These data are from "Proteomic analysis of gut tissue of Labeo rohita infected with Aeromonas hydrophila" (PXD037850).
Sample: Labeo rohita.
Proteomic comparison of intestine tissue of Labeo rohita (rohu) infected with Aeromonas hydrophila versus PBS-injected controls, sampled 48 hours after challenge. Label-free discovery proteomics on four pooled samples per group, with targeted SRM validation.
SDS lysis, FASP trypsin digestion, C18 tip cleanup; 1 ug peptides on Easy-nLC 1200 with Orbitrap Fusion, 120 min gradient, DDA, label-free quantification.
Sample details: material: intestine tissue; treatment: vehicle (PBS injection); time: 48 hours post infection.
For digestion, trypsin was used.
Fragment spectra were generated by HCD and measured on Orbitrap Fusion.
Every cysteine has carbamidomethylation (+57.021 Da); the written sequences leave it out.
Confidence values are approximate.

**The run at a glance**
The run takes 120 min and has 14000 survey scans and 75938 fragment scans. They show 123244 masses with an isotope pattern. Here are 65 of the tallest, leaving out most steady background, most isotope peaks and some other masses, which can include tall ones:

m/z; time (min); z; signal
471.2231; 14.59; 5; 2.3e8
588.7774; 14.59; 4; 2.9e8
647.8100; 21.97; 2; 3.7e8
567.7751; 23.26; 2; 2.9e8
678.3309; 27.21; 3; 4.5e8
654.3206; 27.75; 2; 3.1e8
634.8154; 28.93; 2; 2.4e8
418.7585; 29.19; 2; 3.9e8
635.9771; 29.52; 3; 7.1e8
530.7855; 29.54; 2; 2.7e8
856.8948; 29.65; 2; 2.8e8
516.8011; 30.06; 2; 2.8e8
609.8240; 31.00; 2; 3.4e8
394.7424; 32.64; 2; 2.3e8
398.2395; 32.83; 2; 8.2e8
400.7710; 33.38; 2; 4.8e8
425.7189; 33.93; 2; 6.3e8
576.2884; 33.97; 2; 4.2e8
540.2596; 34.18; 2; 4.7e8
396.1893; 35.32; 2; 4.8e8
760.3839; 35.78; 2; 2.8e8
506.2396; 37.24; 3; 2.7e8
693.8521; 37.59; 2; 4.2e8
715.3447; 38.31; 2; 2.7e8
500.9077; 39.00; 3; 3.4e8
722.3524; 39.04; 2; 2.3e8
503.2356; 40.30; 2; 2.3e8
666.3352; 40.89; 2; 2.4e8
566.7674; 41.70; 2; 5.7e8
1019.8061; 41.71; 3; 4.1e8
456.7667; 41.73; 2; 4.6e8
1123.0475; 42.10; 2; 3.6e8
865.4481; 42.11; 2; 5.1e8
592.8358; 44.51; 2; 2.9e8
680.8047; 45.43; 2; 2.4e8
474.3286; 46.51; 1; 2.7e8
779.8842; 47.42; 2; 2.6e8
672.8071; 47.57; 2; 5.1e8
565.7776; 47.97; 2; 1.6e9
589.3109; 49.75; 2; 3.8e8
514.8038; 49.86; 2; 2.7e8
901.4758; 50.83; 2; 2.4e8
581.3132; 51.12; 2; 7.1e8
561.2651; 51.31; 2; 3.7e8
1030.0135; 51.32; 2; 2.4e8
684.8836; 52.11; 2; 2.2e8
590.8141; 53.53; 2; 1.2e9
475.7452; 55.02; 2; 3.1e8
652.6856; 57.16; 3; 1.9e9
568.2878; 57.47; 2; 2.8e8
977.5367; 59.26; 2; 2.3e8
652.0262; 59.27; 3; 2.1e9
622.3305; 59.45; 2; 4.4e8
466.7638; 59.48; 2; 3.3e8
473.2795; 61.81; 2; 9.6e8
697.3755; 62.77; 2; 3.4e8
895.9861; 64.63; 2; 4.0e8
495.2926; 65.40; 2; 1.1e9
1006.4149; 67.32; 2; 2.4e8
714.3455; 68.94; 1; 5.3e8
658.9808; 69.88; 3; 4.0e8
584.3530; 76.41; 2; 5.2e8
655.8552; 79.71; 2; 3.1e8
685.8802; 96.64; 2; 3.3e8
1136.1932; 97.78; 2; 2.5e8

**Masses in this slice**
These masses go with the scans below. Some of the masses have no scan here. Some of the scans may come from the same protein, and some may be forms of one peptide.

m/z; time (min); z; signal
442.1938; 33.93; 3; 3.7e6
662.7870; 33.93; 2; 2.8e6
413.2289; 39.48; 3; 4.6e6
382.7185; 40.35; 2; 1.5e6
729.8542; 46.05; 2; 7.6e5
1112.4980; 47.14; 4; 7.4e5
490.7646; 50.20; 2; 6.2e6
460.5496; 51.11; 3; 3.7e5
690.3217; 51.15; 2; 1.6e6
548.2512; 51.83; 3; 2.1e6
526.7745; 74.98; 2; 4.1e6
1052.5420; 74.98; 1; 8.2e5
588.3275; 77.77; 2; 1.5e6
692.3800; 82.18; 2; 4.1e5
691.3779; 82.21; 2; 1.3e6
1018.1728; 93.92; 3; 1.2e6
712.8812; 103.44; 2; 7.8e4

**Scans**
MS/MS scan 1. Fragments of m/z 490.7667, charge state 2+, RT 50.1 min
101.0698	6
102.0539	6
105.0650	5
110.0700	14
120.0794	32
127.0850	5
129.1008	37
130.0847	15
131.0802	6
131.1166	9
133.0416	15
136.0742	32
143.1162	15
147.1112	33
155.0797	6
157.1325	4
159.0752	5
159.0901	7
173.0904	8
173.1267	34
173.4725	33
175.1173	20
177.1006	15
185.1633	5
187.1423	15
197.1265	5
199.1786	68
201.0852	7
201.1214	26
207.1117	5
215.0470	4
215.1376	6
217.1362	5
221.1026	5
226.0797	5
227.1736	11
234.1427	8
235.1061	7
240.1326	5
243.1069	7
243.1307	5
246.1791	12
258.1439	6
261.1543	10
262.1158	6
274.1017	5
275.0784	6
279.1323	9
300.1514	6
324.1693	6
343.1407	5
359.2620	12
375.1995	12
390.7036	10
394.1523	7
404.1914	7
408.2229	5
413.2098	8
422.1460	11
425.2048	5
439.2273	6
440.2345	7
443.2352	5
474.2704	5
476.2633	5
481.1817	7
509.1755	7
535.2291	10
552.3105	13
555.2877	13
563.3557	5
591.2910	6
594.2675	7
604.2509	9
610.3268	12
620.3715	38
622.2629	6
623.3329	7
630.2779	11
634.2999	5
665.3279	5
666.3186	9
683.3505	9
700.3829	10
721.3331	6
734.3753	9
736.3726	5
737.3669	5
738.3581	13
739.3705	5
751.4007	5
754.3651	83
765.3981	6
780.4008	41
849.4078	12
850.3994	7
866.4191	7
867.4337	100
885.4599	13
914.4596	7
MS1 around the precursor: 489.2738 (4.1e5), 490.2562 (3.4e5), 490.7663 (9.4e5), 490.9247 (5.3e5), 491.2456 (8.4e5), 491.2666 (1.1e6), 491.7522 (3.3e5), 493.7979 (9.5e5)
Hits:
  ISCGGFLVK - 0.99
Assigned peaks:
mz,ion
147.1112,y(1)
246.1791,y(2)
359.2620,y(3)
563.3557,y(5)
620.3715,y(6)
780.4008,y(7)
390.7036,y(7)^2
867.4337,y(8)
201.1214,b(2)
622.2629,b(6)
129.1008,y(1)-H2O
130.0847,y(1)-NH3
850.3994,y(8)-NH3
343.1407,b(3)-H2O
604.2509,b(6)-H2O
173.1267,a(2)
594.2675,a(6)
262.1158,internal-GGF
275.0784,internal-CGG
375.1995,internal-GGFL
422.1460,internal-CGGF
120.0794,imm F
133.0416,imm C(cam)

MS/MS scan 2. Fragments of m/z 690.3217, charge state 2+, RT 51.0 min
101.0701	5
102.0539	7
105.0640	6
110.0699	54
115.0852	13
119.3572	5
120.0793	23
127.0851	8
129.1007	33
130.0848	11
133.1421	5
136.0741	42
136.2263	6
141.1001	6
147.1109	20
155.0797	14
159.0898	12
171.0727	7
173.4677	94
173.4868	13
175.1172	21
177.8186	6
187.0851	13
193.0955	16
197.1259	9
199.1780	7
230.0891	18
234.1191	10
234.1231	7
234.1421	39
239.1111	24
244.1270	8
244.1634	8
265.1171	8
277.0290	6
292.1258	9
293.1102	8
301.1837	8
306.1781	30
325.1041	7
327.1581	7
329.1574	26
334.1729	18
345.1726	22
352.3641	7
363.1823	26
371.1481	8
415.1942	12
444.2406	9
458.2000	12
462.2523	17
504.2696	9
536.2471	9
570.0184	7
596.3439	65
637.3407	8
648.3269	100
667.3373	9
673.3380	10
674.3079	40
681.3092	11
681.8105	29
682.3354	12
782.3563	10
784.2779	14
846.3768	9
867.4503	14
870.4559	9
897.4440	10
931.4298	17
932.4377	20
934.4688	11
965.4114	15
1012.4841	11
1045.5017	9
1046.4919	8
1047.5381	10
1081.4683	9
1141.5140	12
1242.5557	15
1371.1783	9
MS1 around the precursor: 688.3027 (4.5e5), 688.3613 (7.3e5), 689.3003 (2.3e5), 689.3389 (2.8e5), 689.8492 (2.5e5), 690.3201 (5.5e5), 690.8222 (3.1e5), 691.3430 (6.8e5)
Hits:
  HTEDWDPLNPR - 0.99
Assigned peaks:
mz,ion
175.1172,y(1)
596.3439,y(5)
897.4440,y(7)
1012.4841,y(8)
1141.5140,y(9)
1242.5557,y(10)
239.1111,b(2)
784.2779,b(6)
681.3092,prec-H2O^2
681.8105,prec-NH3^2
102.0539,imm E
110.0699,imm H
159.0898,imm W

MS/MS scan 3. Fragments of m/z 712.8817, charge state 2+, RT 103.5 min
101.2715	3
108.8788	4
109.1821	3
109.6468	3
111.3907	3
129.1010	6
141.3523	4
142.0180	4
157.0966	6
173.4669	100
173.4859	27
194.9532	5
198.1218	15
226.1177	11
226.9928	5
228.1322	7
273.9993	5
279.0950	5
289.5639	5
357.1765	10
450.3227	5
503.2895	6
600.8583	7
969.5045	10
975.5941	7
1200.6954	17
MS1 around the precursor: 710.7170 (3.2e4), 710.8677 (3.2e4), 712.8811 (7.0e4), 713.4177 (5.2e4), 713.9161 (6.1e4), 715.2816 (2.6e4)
Hits:
  [+43.0058]-LAEVYGNIFSLR - 0.40
  something unlisted - 0.60
Assigned peaks:
mz,ion
969.5045,y(8)
157.0966,b(1)
228.1322,b(2)
357.1765,b(3)
129.1010,a(1)

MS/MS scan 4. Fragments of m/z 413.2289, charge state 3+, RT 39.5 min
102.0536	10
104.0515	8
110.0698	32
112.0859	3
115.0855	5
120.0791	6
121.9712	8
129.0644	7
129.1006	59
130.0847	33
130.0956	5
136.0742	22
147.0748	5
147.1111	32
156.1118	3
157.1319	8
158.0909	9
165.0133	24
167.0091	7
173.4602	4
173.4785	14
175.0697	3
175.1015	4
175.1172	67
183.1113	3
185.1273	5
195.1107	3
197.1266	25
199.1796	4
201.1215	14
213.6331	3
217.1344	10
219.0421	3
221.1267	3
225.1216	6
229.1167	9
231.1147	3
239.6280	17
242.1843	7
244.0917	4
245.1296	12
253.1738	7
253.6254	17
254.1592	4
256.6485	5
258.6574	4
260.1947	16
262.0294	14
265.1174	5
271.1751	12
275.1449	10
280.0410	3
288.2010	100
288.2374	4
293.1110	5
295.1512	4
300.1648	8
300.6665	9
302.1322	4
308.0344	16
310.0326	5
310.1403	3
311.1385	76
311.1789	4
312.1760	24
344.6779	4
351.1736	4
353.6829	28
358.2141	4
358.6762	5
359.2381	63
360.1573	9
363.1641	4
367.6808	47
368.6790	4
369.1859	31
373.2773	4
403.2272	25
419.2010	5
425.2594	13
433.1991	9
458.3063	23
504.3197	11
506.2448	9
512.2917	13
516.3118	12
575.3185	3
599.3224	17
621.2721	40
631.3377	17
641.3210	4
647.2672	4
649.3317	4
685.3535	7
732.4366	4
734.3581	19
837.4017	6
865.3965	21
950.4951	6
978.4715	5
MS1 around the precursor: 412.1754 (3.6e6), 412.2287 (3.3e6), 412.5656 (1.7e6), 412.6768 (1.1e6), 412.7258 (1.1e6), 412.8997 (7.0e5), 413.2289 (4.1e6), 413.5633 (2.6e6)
Hits:
  RPDHDIMLLK - 0.99
Assigned peaks:
mz,ion
147.1111,y(1)
260.1947,y(2)
373.2773,y(3)
504.3197,y(4)
732.4366,y(6)
254.1592,b(2)
369.1859,b(3)
506.2448,b(4)
253.6254,b(4)^2
621.2721,b(5)
311.1385,b(5)^2
734.3581,b(6)
367.6808,b(6)^2
865.3965,b(7)
433.1991,b(7)^2
978.4715,b(8)
129.1006,y(1)-H2O
130.0847,y(1)-NH3
242.1843,y(2)-H2O
351.1736,b(3)-H2O
302.1322,b(5)-H2O^2
358.6762,b(6)-H2O^2
837.4017,a(7)
358.2141,internal-IML
360.1573,internal-DIM
104.0515,imm M
110.0698,imm H
112.0859,imm R-NH3

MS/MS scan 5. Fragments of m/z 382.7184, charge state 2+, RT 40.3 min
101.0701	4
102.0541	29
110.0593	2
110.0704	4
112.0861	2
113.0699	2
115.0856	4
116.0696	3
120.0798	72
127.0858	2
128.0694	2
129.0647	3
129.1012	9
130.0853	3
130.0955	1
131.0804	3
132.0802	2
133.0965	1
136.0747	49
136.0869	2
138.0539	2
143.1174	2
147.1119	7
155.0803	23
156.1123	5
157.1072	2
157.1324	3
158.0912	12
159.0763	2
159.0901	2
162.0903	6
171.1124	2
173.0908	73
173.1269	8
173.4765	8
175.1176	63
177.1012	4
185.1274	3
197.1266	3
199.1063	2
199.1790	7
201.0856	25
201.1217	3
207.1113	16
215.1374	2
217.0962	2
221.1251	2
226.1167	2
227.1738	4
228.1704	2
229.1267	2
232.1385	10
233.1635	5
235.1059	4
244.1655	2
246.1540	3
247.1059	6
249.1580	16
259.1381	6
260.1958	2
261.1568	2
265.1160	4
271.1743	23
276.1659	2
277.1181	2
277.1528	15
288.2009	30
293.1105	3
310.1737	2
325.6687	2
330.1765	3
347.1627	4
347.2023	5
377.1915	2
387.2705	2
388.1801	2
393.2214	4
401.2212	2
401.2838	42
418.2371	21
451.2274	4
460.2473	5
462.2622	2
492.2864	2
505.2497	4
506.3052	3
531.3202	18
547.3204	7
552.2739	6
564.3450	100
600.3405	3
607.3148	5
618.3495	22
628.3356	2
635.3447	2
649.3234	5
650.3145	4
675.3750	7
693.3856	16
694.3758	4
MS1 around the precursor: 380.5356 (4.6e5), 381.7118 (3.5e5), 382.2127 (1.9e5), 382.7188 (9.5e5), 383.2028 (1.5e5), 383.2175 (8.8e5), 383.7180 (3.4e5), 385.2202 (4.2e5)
Hits: no peptide assigned

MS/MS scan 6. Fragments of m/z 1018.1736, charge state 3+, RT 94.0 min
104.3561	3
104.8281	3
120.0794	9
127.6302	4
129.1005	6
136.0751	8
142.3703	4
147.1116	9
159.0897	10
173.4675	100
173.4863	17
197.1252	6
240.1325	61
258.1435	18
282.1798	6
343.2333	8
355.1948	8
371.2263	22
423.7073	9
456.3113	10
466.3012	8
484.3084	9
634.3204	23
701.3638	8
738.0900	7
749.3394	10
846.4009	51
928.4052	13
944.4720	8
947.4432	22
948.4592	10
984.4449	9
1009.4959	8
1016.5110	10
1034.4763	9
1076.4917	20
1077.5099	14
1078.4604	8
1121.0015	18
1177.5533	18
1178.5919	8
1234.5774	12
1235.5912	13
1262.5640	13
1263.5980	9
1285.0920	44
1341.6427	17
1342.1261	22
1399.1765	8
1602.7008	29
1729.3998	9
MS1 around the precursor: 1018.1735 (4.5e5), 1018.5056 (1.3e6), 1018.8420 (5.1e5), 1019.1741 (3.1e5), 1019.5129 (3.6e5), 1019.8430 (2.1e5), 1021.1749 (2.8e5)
Hits:
  GTVLLTNLSSVLHDPNEWETPDTFNPR - 0.99
Assigned peaks:
mz,ion
634.3204,y(5)
749.3394,y(6)
846.4009,y(7)
423.7073,y(7)^2
947.4432,y(8)
1076.4917,y(9)
1262.5640,y(10)
1602.7008,y(13)
984.4449,y(16)^2
1077.5099,y(18)^2
1121.0015,y(19)^2
1177.5533,y(20)^2
1234.5774,y(21)^2
1285.0920,y(22)^2
1341.6427,y(23)^2
258.1435,b(3)
371.2263,b(4)
484.3084,b(5)
240.1325,b(3)-H2O
466.3012,b(5)-H2O
343.2333,a(4)
456.3113,a(5)
120.0794,imm F
159.0897,imm W

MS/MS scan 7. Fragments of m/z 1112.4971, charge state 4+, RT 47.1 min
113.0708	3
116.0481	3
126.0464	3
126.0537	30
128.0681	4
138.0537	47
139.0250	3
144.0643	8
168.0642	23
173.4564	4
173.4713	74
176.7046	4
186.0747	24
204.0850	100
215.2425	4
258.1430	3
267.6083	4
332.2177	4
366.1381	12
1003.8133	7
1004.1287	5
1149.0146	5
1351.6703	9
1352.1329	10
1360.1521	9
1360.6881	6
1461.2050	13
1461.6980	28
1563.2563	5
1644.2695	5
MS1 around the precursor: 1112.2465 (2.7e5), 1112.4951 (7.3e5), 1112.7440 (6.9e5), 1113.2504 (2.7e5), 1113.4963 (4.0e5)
Hits: no peptide assigned

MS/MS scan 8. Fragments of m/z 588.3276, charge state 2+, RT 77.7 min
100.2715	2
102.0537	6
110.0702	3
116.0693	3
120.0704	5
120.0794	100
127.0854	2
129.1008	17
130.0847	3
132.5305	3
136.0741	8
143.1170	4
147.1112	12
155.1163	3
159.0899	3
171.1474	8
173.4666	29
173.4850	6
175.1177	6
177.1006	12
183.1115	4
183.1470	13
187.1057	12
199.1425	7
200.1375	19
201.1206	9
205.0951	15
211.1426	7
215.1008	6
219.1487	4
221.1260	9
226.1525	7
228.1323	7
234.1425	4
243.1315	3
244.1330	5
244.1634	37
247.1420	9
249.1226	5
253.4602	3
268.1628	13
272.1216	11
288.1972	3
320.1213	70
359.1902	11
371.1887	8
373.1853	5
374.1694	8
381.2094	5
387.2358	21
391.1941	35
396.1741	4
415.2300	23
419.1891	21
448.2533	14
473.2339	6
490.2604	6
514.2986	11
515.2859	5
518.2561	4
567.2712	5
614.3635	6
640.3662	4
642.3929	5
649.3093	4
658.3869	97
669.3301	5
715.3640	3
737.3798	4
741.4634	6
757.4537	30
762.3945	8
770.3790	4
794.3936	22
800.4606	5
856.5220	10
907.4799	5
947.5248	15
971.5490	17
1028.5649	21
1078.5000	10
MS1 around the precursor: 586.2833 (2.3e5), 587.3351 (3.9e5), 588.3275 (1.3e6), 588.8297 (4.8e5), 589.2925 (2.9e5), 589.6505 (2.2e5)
Hits:
  FGDVVPLGFPK - 0.99
Assigned peaks:
mz,ion
147.1112,y(1)
244.1634,y(2)
448.2533,y(4)
658.3869,y(6)
757.4537,y(7)
856.5220,y(8)
971.5490,y(9)
1028.5649,y(10)
205.0951,b(2)
320.1213,b(3)
419.1891,b(4)
518.2561,b(5)
129.1008,y(1)-H2O
130.0847,y(1)-NH3
226.1525,y(2)-H2O
177.1006,a(2)
391.1941,a(4)
490.2604,a(5)
171.1474,internal-VV-CO
183.1470,internal-PL-CO
187.1057,internal-DV-CO
199.1425,internal-VV
211.1426,internal-PL
215.1008,internal-DV
268.1628,internal-PLG
272.1216,internal-GDV
371.1887,internal-GDVV
415.2300,internal-PLGF
120.0794,imm F
Probable second peptide in the scan: LDKEYLPIGGLADFSK/3 at m/z 589.32, with y(2) 234.1425, y(3) 381.2094, y(5) 567.2712, b(5) 649.3093, y(7) 737.3798, b(6) 762.3945, y(8) 794.3936, y(9) 907.4799

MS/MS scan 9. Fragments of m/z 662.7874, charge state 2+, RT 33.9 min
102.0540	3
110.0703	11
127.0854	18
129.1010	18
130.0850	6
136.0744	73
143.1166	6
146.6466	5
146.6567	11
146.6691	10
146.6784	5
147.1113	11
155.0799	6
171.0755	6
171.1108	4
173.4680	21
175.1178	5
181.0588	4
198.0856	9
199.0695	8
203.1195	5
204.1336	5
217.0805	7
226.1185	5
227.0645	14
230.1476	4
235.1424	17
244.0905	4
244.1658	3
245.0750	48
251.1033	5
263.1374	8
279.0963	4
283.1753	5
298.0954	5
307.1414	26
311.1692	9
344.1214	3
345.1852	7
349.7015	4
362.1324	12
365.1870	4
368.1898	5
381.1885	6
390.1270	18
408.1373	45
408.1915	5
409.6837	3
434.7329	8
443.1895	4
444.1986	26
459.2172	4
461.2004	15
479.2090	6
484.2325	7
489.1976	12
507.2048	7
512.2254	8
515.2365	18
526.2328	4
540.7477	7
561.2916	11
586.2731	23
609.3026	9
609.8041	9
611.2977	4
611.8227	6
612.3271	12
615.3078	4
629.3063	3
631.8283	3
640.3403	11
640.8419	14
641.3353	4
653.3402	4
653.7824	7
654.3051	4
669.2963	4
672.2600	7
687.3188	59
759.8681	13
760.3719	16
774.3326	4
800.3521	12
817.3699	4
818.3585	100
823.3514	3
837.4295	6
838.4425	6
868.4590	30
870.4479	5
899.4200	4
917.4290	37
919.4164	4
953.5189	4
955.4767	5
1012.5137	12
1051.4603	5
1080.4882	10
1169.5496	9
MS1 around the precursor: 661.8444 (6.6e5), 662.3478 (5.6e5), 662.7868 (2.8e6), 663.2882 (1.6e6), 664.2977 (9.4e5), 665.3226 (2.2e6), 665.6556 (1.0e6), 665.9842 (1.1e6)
Hits:
  EDYVMTAAHCK - 0.99
Assigned peaks:
mz,ion
147.1113,y(1)
307.1414,y(2)
444.1986,y(3)
515.2365,y(4)
586.2731,y(5)
687.3188,y(6)
818.3585,y(7)
409.6837,y(7)^2
917.4290,y(8)
459.2172,y(8)^2
1080.4882,y(9)
540.7477,y(9)^2
245.0750,b(2)
408.1373,b(3)
507.2048,b(4)
129.1010,y(1)-H2O
130.0850,y(1)-NH3
800.3521,y(7)-H2O
899.4200,y(8)-H2O
227.0645,b(2)-H2O
390.1270,b(3)-H2O
489.1976,b(4)-H2O
102.0540,a(1)
217.0805,a(2)
479.2090,a(4)
653.7824,prec-H2O^2
235.1424,internal-YV-CO
251.1033,internal-DY-CO
263.1374,internal-YV
279.0963,internal-DY
298.0954,internal-HC
381.1885,internal-TAAH
110.0703,imm H
136.0744,imm Y

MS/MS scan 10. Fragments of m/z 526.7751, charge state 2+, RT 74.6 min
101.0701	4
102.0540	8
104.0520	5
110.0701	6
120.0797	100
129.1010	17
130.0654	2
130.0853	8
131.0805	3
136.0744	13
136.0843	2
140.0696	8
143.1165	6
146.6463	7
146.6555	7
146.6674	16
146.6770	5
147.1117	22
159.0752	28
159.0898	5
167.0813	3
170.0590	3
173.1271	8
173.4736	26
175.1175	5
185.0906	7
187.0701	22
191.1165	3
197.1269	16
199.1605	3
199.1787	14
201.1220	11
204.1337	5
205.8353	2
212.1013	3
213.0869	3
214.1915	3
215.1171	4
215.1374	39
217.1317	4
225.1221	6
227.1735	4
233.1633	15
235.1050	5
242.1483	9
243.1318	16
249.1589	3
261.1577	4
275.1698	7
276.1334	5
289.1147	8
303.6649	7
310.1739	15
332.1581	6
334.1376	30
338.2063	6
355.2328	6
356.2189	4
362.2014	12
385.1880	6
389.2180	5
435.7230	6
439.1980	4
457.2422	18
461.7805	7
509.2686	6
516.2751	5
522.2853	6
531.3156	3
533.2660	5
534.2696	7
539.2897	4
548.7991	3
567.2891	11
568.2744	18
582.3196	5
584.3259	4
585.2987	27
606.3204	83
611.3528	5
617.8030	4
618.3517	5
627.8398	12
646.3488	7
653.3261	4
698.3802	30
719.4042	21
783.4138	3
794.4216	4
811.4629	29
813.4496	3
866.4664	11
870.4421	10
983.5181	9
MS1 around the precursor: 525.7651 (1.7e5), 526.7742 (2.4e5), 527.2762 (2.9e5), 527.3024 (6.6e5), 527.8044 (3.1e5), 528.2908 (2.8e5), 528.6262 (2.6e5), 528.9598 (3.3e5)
Hits:
  DAFLPFSAGK - 0.99
Assigned peaks:
mz,ion
147.1117,y(1)
204.1337,y(2)
275.1698,y(3)
362.2014,y(4)
509.2686,y(5)
606.3204,y(6)
303.6649,y(6)^2
719.4042,y(7)
866.4664,y(8)
187.0701,b(2)
334.1376,b(3)
129.1010,y(1)-H2O
130.0853,y(1)-NH3
159.0752,a(2)
332.1581,internal-PFS
120.0797,imm F
Probable second peptide in the scan: ELLIQFYK/2 at m/z 527.30, with b(2) 243.1318, y(2) 310.1739, y(3) 457.2422, y(4) 585.2987, y(5) 698.3802, y(6) 811.4629

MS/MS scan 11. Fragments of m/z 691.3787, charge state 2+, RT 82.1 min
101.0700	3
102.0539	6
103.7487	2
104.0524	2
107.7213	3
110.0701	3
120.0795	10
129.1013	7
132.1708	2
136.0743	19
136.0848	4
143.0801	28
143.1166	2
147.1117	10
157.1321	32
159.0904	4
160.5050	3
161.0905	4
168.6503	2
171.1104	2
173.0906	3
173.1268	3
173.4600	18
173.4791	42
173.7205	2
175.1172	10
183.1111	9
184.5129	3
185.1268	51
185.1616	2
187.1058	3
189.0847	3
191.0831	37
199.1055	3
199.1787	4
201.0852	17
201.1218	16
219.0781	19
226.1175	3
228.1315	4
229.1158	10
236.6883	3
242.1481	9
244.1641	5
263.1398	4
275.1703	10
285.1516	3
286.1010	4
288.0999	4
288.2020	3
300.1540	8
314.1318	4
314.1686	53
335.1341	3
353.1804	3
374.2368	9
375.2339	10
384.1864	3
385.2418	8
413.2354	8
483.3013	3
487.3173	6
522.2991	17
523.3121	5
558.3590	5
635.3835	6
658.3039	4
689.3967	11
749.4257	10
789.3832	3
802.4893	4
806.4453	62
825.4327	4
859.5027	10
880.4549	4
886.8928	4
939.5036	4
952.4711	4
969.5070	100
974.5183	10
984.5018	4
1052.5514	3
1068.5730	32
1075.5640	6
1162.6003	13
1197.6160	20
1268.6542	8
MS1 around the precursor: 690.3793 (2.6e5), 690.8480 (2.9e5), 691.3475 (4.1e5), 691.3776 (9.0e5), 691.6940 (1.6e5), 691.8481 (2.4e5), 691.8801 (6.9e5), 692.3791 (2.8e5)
Hits:
  LAEVYGNIFSLR - 0.99
Assigned peaks:
mz,ion
175.1172,y(1)
288.2020,y(2)
375.2339,y(3)
522.2991,y(4)
635.3835,y(5)
749.4257,y(6)
806.4453,y(7)
969.5070,y(8)
1068.5730,y(9)
1197.6160,y(10)
1268.6542,y(11)
185.1268,b(2)
314.1686,b(3)
413.2354,b(4)
157.1321,a(2)
385.2418,a(4)
173.0906,internal-AE-CO
173.1268,internal-SL-CO
183.1111,internal-SL-H2O
201.0852,internal-AE
201.1218,internal-SL
228.1315,internal-NI
229.1158,internal-EV
285.1516,internal-GNI
300.1540,internal-AEV
335.1341,internal-YGN
102.0539,imm E
120.0795,imm F
136.0743,imm Y
Probable second peptide in the scan: SMSTDGLMALVGAK/2 at m/z 690.85, with y(1) 147.1117, b(2) 219.0781, y(3) 275.1703, y(4) 374.2368, y(5) 487.3173, y(6) 558.3590, y(7) 689.3967, y(9) 859.5027, y(12) 1162.6003

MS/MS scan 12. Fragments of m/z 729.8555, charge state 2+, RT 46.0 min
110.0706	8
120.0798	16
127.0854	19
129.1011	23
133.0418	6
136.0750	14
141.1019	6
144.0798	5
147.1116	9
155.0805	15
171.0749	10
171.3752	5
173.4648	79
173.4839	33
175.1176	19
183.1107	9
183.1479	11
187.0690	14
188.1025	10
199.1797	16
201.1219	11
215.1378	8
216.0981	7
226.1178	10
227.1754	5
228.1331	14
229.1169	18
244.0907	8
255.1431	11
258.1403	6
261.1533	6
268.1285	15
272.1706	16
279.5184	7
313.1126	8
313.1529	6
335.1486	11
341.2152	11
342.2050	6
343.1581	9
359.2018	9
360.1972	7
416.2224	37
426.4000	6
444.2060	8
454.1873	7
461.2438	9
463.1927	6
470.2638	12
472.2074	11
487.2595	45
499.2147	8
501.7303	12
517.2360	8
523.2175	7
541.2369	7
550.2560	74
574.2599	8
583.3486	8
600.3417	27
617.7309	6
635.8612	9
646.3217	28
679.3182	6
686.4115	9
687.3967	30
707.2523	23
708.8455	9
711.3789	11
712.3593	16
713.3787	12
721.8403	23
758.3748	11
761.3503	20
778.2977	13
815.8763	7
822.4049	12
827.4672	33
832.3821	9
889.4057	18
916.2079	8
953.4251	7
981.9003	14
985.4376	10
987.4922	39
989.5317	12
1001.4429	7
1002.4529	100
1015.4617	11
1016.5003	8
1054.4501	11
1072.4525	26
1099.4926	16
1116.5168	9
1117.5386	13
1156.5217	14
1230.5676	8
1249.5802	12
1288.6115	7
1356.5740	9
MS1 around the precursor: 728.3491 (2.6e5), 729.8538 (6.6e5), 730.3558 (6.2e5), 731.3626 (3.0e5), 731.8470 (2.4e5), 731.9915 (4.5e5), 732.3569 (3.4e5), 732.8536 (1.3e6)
Hits:
  LDNECVQLAGSPR - 0.99
Assigned peaks:
mz,ion
175.1176,y(1)
272.1706,y(2)
359.2018,y(3)
416.2224,y(4)
487.2595,y(5)
600.3417,y(6)
827.4672,y(8)
987.4922,y(9)
229.1169,b(2)
343.1581,b(3)
255.1431,y(2)-NH3
711.3789,y(7)-NH3
550.2560,y(10)-NH3^2
454.1873,b(4)-H2O
201.1219,a(2)
216.0981,internal-AGS
341.2152,internal-VQL
133.0418,imm C(cam)

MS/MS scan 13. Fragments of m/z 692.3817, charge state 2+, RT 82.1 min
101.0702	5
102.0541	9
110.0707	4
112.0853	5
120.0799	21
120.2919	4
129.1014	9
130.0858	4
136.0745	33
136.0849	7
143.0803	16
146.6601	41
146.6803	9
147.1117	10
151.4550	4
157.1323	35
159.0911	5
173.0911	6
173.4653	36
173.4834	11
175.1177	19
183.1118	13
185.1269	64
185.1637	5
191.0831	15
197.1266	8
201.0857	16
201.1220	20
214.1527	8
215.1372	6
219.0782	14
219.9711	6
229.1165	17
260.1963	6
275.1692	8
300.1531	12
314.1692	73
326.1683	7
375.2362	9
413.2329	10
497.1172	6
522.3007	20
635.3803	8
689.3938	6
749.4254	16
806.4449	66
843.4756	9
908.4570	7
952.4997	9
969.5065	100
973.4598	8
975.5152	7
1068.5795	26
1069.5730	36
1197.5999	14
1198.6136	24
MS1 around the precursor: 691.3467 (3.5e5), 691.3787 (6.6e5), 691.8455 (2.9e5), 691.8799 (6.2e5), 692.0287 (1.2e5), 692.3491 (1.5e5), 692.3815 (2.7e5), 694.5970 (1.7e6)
Hits:
  LAEVYGNIFSLR selected as M+2 - 0.99
Assigned peaks:
mz,ion
175.1177,y(1)
375.2362,y(3)
522.3007,y(4)
635.3803,y(5)
749.4254,y(6)
806.4449,y(7)
969.5065,y(8)
1068.5795,y(9)
185.1269,b(2)
314.1692,b(3)
413.2329,b(4)
157.1323,a(2)
173.0911,internal-AE-CO
183.1118,internal-SL-H2O
201.0857,internal-AE
201.1220,internal-SL
229.1165,internal-EV
300.1531,internal-AEV
102.0541,imm E
112.0853,imm R-NH3
120.0799,imm F
136.0745,imm Y

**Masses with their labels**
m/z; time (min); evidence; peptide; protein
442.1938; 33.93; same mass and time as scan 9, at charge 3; EDYVMTAAHCK; Mast cell protease 8 (A0ABQ8LJ50)
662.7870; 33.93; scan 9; EDYVMTAAHCK; Mast cell protease 8 (A0ABQ8LJ50)
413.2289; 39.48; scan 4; RPDHDIMLLK; Mast cell protease 8 (A0ABQ8LJ50)
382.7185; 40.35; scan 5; unknown; -
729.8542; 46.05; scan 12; LDNECVQLAGSPR; Cytochrome P450 2J2-like protein (A0A498MRP4)
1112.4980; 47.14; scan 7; unknown; -
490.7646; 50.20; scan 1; ISCGGFLVK; Mast cell protease 8 (A0ABQ8LJ50)
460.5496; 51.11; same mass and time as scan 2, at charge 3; HTEDWDPLNPR; Cytochrome P450 2J2-like protein (A0A498MRP4)
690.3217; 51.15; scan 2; HTEDWDPLNPR; Cytochrome P450 2J2-like protein (A0A498MRP4)
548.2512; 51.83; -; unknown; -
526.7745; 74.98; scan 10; DAFLPFSAGK; Cytochrome P450 2J2-like protein (A0A498MRP4)
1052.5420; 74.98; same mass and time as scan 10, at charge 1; DAFLPFSAGK; Cytochrome P450 2J2-like protein (A0A498MRP4)
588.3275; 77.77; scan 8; FGDVVPLGFPK; Cytochrome P450 2J2-like protein (A0A498MRP4)
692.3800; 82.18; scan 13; LAEVYGNIFSLR selected as M+2; Cytochrome P450 2J2-like protein (A0A498MRP4)
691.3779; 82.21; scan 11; LAEVYGNIFSLR; Cytochrome P450 2J2-like protein (A0A498MRP4)
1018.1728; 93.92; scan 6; GTVLLTNLSSVLHDPNEWETPDTFNPR; Cytochrome P450 2J2-like protein (A0A498MRP4)
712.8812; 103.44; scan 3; [+43.0058]-LAEVYGNIFSLR (only a guess); Cytochrome P450 2J2-like protein (A0A498MRP4), if the peptide is right

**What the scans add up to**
- Scans 1, 4 and 9: 3 peptides of Mast cell protease 8 (H4Q32_000378, A0ABQ8LJ50). These scans cover residues 61-80 and 114-123 of its 1897 residues.
- Scans 2, 6, 8, 10, 11, 12 and 13: 6 peptides of Cytochrome P450 2J2-like protein (ROHU_022302, A0A498MRP4). These scans cover residues 204-216, 362-372, 858-867, 939-950, 1132-1142 and 2725-2751 of its 3711 residues. Scan 3 may belong here too.